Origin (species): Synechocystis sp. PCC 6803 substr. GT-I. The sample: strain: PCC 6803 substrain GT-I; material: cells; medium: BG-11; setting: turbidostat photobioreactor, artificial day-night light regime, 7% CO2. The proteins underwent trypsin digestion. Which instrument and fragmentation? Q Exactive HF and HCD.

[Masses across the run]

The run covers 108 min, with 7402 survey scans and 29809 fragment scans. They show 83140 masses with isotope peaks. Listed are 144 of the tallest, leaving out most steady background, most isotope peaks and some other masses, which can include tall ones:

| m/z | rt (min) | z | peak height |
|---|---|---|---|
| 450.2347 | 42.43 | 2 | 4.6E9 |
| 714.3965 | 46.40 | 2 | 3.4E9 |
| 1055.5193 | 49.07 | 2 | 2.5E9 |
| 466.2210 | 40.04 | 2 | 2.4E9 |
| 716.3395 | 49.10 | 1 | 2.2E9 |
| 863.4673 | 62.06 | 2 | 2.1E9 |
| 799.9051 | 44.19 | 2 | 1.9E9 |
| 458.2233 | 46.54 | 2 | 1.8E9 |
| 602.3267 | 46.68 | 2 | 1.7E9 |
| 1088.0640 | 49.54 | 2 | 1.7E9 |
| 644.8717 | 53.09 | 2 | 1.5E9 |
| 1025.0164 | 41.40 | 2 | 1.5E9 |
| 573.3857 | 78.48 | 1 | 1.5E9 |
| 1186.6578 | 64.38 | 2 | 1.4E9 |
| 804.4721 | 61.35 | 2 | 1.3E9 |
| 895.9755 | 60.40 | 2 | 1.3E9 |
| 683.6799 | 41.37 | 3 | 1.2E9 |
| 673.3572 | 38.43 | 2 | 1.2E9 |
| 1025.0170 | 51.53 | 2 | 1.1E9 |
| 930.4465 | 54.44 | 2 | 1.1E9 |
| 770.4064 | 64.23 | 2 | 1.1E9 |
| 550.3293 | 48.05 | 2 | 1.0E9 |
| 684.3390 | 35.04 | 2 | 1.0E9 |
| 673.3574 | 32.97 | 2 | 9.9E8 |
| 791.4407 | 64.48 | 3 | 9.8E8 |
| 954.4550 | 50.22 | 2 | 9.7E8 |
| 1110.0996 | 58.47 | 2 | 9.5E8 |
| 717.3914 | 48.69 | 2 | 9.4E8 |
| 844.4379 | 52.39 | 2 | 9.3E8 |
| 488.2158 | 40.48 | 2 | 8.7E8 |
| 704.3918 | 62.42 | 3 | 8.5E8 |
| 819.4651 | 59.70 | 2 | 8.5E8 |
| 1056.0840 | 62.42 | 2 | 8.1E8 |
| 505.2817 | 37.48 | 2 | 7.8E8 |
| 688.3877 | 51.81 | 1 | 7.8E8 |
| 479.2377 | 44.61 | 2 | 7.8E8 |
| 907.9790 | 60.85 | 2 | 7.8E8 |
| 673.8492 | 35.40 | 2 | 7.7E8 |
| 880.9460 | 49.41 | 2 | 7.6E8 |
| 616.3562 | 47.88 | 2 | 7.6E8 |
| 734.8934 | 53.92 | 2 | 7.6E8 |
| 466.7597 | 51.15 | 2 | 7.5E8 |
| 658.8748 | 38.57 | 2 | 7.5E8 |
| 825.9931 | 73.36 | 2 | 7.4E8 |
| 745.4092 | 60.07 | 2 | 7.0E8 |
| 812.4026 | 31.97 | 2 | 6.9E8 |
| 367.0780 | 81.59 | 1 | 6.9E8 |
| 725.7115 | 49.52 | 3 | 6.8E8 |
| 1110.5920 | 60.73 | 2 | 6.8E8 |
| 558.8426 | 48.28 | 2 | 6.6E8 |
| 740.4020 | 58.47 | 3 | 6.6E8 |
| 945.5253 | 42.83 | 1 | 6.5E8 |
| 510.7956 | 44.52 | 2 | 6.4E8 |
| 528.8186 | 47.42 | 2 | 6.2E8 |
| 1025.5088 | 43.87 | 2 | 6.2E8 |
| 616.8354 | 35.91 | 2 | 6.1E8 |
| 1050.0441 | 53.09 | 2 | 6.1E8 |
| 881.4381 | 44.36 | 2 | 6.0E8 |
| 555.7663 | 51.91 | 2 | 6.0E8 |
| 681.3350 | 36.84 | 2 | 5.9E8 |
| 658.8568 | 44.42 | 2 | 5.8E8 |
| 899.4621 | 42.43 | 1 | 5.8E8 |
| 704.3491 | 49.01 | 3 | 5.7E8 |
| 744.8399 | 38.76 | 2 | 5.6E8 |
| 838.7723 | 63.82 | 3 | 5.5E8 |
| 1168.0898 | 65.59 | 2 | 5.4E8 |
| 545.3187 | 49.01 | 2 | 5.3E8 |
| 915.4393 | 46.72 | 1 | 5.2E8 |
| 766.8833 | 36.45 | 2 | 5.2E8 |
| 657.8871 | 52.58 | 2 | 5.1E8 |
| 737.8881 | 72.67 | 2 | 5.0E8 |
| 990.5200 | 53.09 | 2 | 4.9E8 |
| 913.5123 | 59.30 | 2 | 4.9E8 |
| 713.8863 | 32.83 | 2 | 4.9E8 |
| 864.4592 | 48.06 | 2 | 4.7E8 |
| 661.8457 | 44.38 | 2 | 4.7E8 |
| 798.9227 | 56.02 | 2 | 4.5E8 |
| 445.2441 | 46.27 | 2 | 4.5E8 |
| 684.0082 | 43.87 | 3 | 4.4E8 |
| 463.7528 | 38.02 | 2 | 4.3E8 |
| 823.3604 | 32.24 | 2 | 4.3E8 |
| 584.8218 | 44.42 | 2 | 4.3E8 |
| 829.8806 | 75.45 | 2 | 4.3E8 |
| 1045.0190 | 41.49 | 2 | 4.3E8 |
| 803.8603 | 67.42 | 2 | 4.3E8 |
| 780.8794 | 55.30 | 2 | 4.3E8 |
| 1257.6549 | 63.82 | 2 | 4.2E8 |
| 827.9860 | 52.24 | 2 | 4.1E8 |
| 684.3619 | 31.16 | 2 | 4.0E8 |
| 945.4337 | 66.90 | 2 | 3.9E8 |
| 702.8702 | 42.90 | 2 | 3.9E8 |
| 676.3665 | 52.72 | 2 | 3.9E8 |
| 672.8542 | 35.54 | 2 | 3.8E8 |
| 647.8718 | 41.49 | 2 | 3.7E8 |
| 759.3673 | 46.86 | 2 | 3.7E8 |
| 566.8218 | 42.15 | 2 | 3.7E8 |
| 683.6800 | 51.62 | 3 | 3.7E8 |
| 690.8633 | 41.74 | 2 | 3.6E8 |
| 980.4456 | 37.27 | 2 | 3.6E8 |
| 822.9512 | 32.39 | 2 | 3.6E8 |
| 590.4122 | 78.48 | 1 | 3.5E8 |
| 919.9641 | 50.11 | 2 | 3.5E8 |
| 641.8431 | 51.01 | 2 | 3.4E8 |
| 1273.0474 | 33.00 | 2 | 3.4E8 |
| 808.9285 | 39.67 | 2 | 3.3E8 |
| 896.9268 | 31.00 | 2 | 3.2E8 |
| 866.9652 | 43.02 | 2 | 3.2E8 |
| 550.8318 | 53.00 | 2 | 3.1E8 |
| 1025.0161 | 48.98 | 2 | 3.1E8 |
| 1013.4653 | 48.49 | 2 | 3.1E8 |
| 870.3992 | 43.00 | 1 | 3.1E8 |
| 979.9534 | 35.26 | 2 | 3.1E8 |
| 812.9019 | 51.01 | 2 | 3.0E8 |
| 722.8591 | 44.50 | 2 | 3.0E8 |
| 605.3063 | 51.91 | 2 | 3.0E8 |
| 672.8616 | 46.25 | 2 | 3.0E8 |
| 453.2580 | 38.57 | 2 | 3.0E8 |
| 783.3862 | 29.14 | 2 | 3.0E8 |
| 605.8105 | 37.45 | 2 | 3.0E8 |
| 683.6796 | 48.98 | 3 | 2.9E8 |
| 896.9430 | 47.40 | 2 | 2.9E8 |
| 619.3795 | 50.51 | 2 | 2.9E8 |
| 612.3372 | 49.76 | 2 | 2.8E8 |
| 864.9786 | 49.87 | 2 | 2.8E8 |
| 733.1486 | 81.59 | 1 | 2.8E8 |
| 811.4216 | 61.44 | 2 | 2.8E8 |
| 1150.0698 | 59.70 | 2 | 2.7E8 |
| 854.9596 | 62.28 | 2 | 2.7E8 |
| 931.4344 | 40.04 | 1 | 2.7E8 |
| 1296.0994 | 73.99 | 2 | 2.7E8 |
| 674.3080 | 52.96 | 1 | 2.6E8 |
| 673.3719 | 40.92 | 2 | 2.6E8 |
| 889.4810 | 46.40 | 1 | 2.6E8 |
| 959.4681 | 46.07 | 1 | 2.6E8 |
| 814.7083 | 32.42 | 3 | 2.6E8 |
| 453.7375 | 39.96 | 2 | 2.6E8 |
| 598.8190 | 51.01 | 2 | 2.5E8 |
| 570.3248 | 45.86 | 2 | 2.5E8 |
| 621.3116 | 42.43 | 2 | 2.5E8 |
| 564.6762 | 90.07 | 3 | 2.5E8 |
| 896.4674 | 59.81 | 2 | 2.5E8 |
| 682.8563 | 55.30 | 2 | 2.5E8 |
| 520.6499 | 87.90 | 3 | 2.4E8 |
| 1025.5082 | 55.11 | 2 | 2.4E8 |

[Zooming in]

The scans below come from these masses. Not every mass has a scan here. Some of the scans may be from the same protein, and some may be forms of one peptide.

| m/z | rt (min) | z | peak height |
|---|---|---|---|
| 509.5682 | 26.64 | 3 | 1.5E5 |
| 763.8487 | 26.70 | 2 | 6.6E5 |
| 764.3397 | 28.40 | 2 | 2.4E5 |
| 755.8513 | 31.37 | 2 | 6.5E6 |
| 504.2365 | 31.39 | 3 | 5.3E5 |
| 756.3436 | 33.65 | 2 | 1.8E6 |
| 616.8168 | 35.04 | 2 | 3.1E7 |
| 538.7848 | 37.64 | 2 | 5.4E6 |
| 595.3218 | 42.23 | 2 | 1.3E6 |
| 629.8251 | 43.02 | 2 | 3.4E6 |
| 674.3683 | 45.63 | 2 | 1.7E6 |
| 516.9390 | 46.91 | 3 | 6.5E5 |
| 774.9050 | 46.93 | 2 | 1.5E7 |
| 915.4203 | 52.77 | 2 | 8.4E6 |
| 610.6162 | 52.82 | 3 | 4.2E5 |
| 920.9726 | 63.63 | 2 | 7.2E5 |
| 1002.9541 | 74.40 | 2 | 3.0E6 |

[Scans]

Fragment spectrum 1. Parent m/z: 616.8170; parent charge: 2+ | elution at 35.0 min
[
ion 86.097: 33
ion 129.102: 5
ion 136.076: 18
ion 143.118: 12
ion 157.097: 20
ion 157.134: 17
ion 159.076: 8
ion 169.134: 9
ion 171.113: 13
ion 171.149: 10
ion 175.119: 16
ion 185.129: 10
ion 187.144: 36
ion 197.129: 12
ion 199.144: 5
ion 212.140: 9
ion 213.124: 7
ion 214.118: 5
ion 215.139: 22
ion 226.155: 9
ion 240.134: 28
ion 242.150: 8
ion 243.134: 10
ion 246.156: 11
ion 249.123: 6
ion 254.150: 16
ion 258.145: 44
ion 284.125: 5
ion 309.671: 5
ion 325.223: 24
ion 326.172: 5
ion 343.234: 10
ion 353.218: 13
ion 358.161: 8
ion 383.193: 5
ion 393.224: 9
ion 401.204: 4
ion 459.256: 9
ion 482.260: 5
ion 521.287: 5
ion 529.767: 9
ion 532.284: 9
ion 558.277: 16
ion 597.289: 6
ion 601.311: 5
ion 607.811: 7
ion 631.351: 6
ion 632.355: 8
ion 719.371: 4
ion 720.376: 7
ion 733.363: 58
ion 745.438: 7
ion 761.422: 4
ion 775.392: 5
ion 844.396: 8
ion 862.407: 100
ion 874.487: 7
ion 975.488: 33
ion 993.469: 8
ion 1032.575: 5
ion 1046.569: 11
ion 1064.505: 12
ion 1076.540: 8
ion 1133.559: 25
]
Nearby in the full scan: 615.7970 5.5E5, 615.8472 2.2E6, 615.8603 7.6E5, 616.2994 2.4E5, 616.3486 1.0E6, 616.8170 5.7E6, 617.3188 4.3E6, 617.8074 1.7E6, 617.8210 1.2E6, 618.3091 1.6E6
Potential peptides:
1. VGTLEDPQFAR, 99%
Labelled peaks:
Imm-L/I 86.097
a2 129.102
b2 157.097
int GT 159.076
y1 175.119
int TL-CO 187.144
int TL-H2O 197.129
int TL 215.139
b3-H2O 240.134
int LE 243.134
y2 246.156
b3 258.145
y5^2 309.671
b4-H2O 353.218
int LED 358.161
y3 393.224
int GTLE 401.204
b5-H2O 482.260
y4 521.287
y9-H2O^2 529.767
y10-H2O^2 558.277
b6-H2O 597.289
y5-NH3 601.311
parent-H2O^2 607.811
y6 733.363
y7-H2O 844.396
y7 862.407
y8 975.488
y9 1076.540
y10 1133.559

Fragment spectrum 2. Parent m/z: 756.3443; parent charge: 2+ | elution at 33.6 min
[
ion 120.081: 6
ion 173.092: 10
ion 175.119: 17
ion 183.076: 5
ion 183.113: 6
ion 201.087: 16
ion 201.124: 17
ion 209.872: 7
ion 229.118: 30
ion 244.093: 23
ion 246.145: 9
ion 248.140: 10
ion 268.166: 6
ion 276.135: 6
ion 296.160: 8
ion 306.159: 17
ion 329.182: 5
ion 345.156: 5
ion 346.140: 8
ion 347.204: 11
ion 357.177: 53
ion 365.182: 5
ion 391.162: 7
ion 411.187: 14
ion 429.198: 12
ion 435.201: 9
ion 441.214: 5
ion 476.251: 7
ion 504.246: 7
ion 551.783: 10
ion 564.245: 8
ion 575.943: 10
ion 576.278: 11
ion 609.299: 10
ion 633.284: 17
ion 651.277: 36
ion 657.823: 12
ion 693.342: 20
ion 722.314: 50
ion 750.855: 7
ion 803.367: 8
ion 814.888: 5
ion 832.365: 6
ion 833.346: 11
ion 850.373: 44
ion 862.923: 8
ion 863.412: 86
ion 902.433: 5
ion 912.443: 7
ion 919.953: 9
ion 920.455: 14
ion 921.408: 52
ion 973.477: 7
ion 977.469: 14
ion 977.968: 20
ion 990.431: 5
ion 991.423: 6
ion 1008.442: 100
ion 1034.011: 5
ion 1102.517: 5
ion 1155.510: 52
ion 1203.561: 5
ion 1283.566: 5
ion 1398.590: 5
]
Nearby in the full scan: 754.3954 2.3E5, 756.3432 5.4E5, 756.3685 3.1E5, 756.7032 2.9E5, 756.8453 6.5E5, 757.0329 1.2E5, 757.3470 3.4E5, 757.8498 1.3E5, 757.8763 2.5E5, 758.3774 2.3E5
Potential peptides:
1. LN[+0.9840]QFSAQASEEMR, 99%
Labelled peaks:
Imm-F 120.081
y1 175.119
a2 201.124
b2 229.118
int N[+0.9840]Q 244.093
int QF-CO 248.140
int QF 276.135
y2 306.159
a3 329.182
b3 357.177
int N[+0.9840]QF 391.162
y3 435.201
a4 476.251
b4 504.246
y4 564.245
y11-H2O^2 633.284
y5 651.277
y6 722.314
y7-H2O 832.365
y7-NH3 833.346
y7 850.373
y8 921.408
y9-H2O 990.431
y9-NH3 991.423
y9 1008.442
y10 1155.510
y11 1283.566
y12 1398.590

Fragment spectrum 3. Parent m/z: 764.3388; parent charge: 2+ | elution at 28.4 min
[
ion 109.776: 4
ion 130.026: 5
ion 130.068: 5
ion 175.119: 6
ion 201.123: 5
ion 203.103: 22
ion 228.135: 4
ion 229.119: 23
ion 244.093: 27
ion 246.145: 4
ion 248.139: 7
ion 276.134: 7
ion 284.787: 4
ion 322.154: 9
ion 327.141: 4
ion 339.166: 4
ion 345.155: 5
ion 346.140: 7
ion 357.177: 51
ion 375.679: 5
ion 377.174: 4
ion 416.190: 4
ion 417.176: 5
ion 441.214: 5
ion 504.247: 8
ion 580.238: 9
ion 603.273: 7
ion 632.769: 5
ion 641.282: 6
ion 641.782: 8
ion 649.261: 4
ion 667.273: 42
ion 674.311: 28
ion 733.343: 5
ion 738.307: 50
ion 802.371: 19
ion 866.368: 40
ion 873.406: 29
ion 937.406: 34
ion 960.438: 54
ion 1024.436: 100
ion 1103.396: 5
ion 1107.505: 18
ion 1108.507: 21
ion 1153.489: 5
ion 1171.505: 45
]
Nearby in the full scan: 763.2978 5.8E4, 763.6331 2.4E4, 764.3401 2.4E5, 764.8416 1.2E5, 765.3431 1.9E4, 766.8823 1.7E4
Against scan 2, this peptide measures about 15.99 Da heavier. The peaks in common include that scan's b2, b3, b4 and y1. Shifted by that mass: that scan's y2 to 322.154, y4 to 580.238, y5 to 667.273, y6 to 738.307, y7 to 866.368.
Potential peptides:
1. LN[+0.9840]QFSAQASEEM[+15.9949]R, 98%
Labelled peaks:
y1 175.119
a2 201.123
b2 229.119
int N[+0.9840]Q 244.093
int QF-CO 248.139
int QF 276.134
y2 322.154
b3-H2O 339.166
b3 357.177
b4 504.247
y4 580.238
y5-CH4SO 603.273
y11-H2O^2 641.282
y11-H2O^2 M+1 641.782
y5-H2O 649.261
y5 667.273
y6-CH4SO 674.311
y6 738.307
y7-CH4SO 802.371
y7 866.368
y8-CH4SO 873.406
y8 937.406
y9-CH4SO 960.438
y9 1024.436
y10-CH4SO 1107.505
y10-CH4SO M+1 1108.507
y10-H2O 1153.489
y10 1171.505

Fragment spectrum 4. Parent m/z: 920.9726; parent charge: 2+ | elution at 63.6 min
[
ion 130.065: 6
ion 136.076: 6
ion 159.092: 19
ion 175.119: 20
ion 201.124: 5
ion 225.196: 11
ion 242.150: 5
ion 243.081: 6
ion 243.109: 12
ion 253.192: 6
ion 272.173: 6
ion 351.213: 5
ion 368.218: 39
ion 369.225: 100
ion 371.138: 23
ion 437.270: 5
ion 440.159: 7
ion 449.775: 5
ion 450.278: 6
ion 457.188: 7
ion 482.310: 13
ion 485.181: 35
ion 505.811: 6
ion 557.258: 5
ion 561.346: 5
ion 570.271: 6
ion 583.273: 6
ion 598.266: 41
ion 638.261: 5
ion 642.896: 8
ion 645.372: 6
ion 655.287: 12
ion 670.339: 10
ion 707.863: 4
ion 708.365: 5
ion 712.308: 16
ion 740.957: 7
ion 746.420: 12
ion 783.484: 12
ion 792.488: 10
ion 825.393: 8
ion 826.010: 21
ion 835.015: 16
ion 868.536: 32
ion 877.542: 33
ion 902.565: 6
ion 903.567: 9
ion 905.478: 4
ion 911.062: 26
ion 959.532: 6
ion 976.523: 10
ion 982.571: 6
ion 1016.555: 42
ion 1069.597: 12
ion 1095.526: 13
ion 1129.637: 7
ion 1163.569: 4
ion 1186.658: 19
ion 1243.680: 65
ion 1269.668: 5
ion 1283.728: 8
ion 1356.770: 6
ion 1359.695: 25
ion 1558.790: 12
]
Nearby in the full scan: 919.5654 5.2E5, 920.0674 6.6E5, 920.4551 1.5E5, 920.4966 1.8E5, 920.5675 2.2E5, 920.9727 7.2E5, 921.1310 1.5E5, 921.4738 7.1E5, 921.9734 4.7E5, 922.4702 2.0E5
Potential peptides:
1. C[+39.9949]VQNLGGIGNVTYLPPR, 75%
Labelled peaks:
Imm-Y 136.076
y1 175.119
int VT 201.124
b2 243.081
int QN 243.109
y2 272.173
y3-H2O 351.213
y3 369.225
b3 371.138
a4 457.188
y4 482.310
b4 485.181
a5 570.271
b5 598.266
b6-NH3 638.261
y5 645.372
b6 655.287
b7 712.308
y6 746.420
b8 825.393
y8 959.532
y9 1016.555
b11 1095.526
y10 1129.637
y11 1186.658
y12 1243.680
y13 1356.770

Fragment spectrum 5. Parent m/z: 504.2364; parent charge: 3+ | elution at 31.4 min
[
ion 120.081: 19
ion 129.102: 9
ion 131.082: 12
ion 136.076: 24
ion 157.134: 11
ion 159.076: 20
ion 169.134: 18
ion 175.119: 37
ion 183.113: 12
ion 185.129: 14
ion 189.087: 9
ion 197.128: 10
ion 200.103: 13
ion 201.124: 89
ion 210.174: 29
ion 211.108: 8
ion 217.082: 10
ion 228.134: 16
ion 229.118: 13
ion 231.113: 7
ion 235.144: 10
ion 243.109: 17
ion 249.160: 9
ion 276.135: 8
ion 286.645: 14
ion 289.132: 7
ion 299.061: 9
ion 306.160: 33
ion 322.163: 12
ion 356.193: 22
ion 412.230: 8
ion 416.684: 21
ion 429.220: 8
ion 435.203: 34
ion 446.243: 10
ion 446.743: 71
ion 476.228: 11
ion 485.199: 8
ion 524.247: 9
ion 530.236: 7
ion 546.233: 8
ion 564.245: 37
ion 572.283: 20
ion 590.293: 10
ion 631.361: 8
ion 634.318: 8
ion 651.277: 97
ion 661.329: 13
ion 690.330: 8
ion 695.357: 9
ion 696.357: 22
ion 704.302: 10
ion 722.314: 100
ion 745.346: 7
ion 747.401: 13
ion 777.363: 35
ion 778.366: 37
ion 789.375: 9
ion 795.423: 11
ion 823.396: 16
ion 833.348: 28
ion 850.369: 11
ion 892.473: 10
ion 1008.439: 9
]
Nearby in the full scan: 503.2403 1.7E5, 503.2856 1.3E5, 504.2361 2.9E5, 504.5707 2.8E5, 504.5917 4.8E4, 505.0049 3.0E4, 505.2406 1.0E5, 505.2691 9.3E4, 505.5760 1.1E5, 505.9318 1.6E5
Compared with scan 2, the neutral mass is about 0.99 Da lighter. Shared peaks include that scan's y1, y2, y3, y4, y5, y6, y7 and y9. Shifted by that mass: that scan's b2 to 228.134, b3 to 356.193.
Potential peptides:
1. LNQFSAQASEEMR, 99%
Labelled peaks:
Imm-F 120.081
int SA-CO 131.082
int SA 159.076
y1 175.119
int SE-CO 189.087
int AQ 200.103
b2-NH3 211.108
int SE 217.082
b2 228.134
int NQ 243.109
int QF 276.135
y2-NH3 289.132
y2 306.160
b3 356.193
y7-H2O^2 416.684
y3 435.203
y4-H2O 546.233
y4 564.245
b5-H2O 572.283
b5 590.293
y5 651.277
b6 661.329
y6-H2O 704.302
y6 722.314
y7-NH3 833.348
y7 850.369
y9 1008.439

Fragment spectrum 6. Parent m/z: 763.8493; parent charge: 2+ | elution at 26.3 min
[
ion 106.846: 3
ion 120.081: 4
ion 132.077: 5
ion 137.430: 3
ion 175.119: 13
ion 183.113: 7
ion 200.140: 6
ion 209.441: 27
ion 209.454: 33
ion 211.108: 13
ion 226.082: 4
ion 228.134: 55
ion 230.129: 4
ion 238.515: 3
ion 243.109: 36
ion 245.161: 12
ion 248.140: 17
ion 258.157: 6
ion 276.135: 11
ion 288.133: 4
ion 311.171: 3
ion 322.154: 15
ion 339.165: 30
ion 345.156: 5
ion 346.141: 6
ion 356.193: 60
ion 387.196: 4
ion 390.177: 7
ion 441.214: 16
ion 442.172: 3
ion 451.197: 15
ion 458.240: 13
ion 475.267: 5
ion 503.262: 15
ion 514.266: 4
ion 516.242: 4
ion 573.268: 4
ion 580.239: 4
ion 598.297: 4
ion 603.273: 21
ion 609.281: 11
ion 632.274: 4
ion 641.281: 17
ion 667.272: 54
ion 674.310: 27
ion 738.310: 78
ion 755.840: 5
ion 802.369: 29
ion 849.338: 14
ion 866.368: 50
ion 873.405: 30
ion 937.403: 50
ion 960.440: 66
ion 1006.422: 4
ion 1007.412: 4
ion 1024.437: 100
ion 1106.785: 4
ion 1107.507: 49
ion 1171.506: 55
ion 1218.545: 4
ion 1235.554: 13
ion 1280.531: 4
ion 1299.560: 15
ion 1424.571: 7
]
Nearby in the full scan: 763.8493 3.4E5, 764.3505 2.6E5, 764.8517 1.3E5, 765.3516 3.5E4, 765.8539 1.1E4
Compared with scan 3, the neutral mass is about 0.98 Da lighter. Recurring here: scan 3's y2, y4, y5, y6, y7, y8, y9 and y10. Moved by the same mass: that scan's b2 to 228.134, b3 to 356.193, b4 to 503.262.
Potential peptides:
1. LNQFSAQASEEM[+15.9949]R, 99%
Labelled peaks:
Imm-F 120.081
y1 175.119
a2 200.140
b2-NH3 211.108
b2 228.134
int NQ 243.109
int QF-CO 248.140
y2-CH4SO 258.157
int QF 276.135
y2 322.154
b3-NH3 339.165
b3 356.193
y3-CH4SO 387.196
int NQF 390.177
y3 451.197
a4 475.267
b4 503.262
y4-CH4SO 516.242
b5-NH3 573.268
y4 580.239
y5-CH4SO 603.273
y11-H2O^2 641.281
y5 667.272
y6-CH4SO 674.310
y6 738.310
y7-CH4SO 802.369
y7-NH3 849.338
y7 866.368
y8-CH4SO 873.405
y8 937.403
y9-CH4SO 960.440
y9-H2O 1006.422
y9-NH3 1007.412
y9 1024.437
y10-CH4SO 1107.507
y10 1171.506
y11 1299.560

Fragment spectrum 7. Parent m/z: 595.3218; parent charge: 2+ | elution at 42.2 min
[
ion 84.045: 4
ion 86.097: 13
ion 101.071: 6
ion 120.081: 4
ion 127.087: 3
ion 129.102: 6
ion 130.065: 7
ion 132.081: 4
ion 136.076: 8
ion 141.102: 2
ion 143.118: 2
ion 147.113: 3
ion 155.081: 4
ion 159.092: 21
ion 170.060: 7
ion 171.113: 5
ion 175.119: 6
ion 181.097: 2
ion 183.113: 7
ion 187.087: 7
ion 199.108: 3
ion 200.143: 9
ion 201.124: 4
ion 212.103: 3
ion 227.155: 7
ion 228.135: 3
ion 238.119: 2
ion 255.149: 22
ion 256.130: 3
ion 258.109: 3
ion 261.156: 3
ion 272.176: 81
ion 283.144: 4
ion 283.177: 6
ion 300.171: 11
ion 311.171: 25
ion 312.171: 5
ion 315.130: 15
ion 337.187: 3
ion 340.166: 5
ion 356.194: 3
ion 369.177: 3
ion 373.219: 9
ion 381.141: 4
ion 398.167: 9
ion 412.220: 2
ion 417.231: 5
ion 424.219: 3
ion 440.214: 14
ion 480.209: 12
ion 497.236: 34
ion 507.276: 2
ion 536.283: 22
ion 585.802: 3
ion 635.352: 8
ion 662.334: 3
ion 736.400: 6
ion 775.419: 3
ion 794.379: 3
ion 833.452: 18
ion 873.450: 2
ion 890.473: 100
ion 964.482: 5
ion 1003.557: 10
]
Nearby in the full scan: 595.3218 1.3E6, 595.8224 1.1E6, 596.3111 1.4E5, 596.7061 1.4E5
Potential peptides:
1. WIGPTVYPTR, 99%
Labelled peaks:
Imm-L/I 86.097
int GP-CO 127.087
Imm-Y 136.076
int IG-CO 143.118
int GP 155.081
Imm-W 159.092
int IG 171.113
y1 175.119
int PT-H2O 181.097
int TV-H2O 183.113
int PT 199.108
int TV 201.124
int GPT-H2O 238.119
int GPT 256.130
a2 272.176
b2 300.171
y3-NH3 356.194
y3 373.219
y7^2 417.231
y4 536.283
y5 635.352
y6 736.400
y7 833.452
y8-NH3 873.450
y8 890.473
y9 1003.557

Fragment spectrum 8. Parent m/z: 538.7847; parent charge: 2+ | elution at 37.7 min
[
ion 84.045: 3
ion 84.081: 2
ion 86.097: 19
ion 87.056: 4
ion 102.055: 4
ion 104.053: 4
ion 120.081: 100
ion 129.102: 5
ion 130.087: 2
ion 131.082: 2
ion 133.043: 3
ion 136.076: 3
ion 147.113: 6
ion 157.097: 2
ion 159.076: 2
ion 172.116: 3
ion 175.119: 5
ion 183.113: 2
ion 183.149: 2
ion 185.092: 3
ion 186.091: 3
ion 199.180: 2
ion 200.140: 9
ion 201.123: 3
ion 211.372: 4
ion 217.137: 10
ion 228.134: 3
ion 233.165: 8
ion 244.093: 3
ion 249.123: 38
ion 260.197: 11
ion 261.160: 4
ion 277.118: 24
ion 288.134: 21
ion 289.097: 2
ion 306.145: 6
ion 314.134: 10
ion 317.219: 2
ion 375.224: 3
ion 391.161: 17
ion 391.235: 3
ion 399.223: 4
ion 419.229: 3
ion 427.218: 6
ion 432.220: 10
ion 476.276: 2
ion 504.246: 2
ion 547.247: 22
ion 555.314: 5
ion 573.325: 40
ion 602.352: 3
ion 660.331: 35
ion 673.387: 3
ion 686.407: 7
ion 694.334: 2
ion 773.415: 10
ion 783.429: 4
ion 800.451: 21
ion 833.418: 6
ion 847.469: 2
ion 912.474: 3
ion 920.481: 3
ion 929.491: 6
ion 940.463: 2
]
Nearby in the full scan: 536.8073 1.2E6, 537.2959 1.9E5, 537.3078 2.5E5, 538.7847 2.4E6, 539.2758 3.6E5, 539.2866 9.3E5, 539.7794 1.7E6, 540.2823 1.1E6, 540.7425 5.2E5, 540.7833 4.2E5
Potential peptides:
1. FENLPTDLK, 99%
Labelled peaks:
Imm-E-H2O 84.045
Imm-K-NH3 84.081
Imm-L/I 86.097
Imm-N 87.056
Imm-E 102.055
Imm-F 120.081
y1-H2O 129.102
y1-NH3 130.087
y1 147.113
int NL-CO 200.140
int NL 228.134
int EN 244.093
a2 249.123
y2 260.197
b2 277.118
int PTD 314.134
y3 375.224
b3 391.161
int LPTD 427.218
y4 476.276
b4 504.246
y5-H2O 555.314
y5 573.325
y6 686.407
y7-NH3 783.429
y7 800.451
y8-NH3 912.474
y8 929.491

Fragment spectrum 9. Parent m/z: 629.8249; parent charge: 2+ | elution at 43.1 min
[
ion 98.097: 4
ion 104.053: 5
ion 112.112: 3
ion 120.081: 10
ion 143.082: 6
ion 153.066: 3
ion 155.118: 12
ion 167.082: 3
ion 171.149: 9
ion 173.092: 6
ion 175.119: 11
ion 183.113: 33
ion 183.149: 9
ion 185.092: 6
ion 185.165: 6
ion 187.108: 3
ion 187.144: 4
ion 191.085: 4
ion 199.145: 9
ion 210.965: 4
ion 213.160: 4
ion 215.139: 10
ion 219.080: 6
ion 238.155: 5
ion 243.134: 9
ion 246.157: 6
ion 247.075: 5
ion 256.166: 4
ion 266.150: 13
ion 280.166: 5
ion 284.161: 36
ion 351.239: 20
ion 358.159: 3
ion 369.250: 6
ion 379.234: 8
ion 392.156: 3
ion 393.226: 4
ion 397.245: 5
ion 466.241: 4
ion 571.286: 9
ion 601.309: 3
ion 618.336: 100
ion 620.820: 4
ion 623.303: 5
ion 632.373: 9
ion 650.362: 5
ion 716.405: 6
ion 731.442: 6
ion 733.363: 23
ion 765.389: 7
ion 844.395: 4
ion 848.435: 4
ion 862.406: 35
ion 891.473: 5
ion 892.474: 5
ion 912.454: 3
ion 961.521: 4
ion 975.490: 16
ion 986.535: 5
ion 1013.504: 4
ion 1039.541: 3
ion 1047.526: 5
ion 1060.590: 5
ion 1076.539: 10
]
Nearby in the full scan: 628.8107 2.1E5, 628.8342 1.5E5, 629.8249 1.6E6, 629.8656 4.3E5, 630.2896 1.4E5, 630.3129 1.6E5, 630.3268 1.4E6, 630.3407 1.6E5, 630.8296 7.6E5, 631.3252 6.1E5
Against scan 1, this peptide measures about 26.02 Da heavier. Recurring here: scan 1's y1, y2, y3, y6, y7, y8 and y9. Shifted by that mass: that scan's b2 to 183.113, b3 to 284.161.
Potential peptides:
1. [+26.0157]-VGTLEDPQFAR, 85%
Labelled peaks:
a1 98.097
Imm-F 120.081
a2 155.118
y1 175.119
b2 183.113
int TL-CO 187.144
int TL 215.139
int LE 243.134
y2 246.157
a3 256.166
b3-H2O 266.150
b3 284.161
int LED 358.159
a4 369.250
b4-H2O 379.234
y3 393.226
b4 397.245
y5-NH3 601.309
y5 618.336
parent-H2O^2 620.820
b6-H2O 623.303
y6 733.363
y7-H2O 844.395
y7 862.406
y8 975.490
b9 1013.504
y9 1076.539

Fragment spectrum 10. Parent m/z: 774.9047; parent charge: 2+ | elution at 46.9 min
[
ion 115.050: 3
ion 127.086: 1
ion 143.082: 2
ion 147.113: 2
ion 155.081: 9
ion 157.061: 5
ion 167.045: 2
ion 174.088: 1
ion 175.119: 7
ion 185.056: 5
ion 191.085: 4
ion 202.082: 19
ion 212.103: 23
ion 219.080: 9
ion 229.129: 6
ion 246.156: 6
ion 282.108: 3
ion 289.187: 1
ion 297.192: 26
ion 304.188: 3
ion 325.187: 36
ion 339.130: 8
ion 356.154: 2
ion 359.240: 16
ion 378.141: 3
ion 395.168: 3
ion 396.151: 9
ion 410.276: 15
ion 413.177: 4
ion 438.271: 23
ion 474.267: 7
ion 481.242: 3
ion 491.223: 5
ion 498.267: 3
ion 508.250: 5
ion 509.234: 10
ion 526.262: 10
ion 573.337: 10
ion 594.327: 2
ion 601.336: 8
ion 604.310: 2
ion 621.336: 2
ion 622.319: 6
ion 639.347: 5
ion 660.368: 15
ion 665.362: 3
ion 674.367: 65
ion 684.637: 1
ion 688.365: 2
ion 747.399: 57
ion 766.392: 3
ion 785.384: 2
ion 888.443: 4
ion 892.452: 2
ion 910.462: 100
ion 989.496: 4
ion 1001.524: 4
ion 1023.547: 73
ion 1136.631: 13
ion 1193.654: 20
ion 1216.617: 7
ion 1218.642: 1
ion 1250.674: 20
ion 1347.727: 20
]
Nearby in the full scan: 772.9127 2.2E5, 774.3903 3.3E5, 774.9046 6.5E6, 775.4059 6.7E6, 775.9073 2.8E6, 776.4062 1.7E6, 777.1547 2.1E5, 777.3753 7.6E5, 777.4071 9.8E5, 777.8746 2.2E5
Potential peptides:
1. SNPGGLLYSSVDIAR, 99%
Labelled peaks:
int GG 115.050
int PG-CO 127.086
int PG 155.081
a2 174.088
y1 175.119
b2-NH3 185.056
b2 202.082
int NP 212.103
y2-NH3 229.129
y2 246.156
b3-NH3 282.108
int PGGL 325.187
b4-NH3 339.130
b4 356.154
y3 359.240
b5-H2O 395.168
b5-NH3 396.151
b5 413.177
int PGGLL 438.271
y4 474.267
a6 498.267
b6-H2O 508.250
b6-NH3 509.234
b6 526.262
y5 573.337
int PGGLLY 601.336
b7-H2O 621.336
b7-NH3 622.319
b7 639.347
y6 660.368
y13-H2O^2 665.362
y13^2 674.367
y7 747.399
parent-NH3^2 766.392
b8-NH3 785.384
y8-H2O 892.452
y8 910.462
y9 1023.547
y10 1136.631
y11 1193.654
y12 1250.674
y13 1347.727
Another precursor seems to contribute: SMISQLDDQLQAAK (2+, m/z 774.39): y1 147.113, b2 219.080, y3 289.187, y8 888.443, y9 1001.524, y11 1216.617

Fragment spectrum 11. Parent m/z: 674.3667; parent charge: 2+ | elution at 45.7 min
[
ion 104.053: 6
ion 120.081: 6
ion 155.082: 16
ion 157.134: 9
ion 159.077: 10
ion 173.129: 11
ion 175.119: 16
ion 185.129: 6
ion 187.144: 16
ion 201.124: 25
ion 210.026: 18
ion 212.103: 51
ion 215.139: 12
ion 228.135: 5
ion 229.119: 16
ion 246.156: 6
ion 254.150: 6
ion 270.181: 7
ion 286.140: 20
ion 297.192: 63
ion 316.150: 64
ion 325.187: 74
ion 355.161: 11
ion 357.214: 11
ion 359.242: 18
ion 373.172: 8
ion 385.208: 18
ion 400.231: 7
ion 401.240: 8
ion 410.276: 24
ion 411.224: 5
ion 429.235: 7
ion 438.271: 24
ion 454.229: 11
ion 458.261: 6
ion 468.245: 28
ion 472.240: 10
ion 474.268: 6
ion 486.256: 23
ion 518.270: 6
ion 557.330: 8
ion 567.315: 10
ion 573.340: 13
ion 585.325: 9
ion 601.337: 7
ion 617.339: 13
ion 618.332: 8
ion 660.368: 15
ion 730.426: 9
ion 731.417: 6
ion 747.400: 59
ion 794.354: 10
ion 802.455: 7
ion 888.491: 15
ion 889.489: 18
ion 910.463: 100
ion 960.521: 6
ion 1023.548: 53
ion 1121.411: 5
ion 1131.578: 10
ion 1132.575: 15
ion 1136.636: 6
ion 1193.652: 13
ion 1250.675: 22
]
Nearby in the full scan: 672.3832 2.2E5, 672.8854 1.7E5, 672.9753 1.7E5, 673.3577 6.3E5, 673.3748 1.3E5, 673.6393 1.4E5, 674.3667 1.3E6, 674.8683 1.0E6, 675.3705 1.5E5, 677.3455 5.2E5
Compared with scan 10, the neutral mass is about 201.08 Da lighter. Shared peaks include scan 10's y5, y6, y7, y8, y9, y10, y11 and y12. Shifted by that mass: that scan's b4 to 155.082 (b2 here), b5 to 212.103 (b3 here), b6 to 325.187 (b4 here), b7 to 438.271 (b5 here).
Potential peptides:
1. PGGLLYSSVDIAR, 99%
Labelled peaks:
b2 155.082
int IA-CO 157.134
y1 175.119
int IA 185.129
int DI-CO 201.124
b3 212.103
int GGL 228.135
int DI 229.119
y2 246.156
a4 297.192
b4 325.187
y3 359.242
a5 410.276
b5 438.271
y4 474.268
y5 573.340
b6 601.337
y6 660.368
y7 747.400
y8 910.463
y9 1023.548
y10 1136.636
y11 1193.652
y12 1250.675

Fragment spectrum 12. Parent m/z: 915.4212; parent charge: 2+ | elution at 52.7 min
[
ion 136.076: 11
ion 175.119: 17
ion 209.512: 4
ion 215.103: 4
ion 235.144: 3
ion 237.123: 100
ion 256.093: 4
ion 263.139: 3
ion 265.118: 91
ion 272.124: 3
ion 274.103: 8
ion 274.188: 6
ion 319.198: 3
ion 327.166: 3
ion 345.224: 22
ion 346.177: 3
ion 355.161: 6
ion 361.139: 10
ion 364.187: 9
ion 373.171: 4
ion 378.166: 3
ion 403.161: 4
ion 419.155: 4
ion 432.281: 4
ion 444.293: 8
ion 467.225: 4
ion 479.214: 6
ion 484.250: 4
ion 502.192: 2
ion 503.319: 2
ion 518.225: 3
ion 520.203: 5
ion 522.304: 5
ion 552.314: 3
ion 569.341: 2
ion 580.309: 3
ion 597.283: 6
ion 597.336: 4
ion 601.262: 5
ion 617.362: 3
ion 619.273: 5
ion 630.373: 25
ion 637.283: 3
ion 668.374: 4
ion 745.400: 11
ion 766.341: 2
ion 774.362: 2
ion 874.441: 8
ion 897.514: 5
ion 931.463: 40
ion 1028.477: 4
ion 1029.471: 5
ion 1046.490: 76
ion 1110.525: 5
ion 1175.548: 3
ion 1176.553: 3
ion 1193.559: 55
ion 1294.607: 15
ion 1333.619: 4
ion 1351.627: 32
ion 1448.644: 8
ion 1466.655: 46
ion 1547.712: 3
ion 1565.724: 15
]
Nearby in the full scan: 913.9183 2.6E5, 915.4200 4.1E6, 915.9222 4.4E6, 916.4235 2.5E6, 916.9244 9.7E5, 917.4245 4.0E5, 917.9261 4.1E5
Potential peptides:
1. TYVDGTFN[+0.9840]GEDWVAVR, 99%
Labelled peaks:
Imm-Y 136.076
y1 175.119
int VD 215.103
int YV-CO 235.144
a2 237.123
int DGT-H2O 256.093
int YV 263.139
b2 265.118
int VDG 272.124
int DGT 274.103
y2 274.188
y3 345.224
b3-H2O 346.177
b3 364.187
int VDGT 373.171
int YVD 378.166
y4 444.293
b4 479.214
b5-H2O 518.225
y10^2 597.283
b6-H2O 619.273
y5 630.373
b6 637.283
y6 745.400
b7-H2O 766.341
y14-H2O^2 774.362
y7 874.441
y8 931.463
y9-H2O 1028.477
y9-NH3 1029.471
y9 1046.490
y10-H2O 1175.548
y10-H2O M+1 1176.553
y10 1193.559
y11 1294.607
y12-H2O 1333.619
y12 1351.627
y13-H2O 1448.644
y13 1466.655
y14-H2O 1547.712
y14 1565.724

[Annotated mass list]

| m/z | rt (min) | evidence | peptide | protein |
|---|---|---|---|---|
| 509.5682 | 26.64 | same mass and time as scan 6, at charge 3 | LNQFSAQASEEM[+15.9949]R | prc |
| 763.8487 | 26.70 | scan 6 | LNQFSAQASEEM[+15.9949]R | prc |
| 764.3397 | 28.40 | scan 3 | LN[+0.9840]QFSAQASEEM[+15.9949]R | prc |
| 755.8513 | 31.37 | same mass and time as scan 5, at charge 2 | LNQFSAQASEEMR | prc |
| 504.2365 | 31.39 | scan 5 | LNQFSAQASEEMR | prc |
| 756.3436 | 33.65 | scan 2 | LN[+0.9840]QFSAQASEEMR | prc |
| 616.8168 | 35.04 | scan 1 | VGTLEDPQFAR | prc |
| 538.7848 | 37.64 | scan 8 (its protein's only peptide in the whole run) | FENLPTDLK | Sll0614 protein (Q79F24) (rests on one peptide) |
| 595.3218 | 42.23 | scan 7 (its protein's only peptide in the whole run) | WIGPTVYPTR | OppC in a binding protein-dependent transport system (Q55416) (rests on one peptide) |
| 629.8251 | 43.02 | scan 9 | [+26.0157]-VGTLEDPQFAR | prc |
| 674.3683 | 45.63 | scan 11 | PGGLLYSSVDIAR | prc |
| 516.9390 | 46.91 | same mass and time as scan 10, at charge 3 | SNPGGLLYSSVDIAR | prc |
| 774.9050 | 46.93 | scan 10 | SNPGGLLYSSVDIAR | prc |
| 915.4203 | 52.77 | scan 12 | TYVDGTFN[+0.9840]GEDWVAVR | prc |
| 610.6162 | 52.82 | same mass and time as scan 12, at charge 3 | TYVDGTFN[+0.9840]GEDWVAVR | prc |
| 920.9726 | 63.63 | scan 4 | C[+39.9949]VQNLGGIGNVTYLPPR (uncertain) | anmK, if the peptide is right |
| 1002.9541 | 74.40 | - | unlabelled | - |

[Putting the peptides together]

- Scans 1, 2, 3, 5, 6, 9, 10, 11 and 12: 5 peptides of Carboxyl-terminal-processing protease (prc, P73458). These scans cover residues 54-69, 226-238, 258-272 and 398-408 of its 423 residues.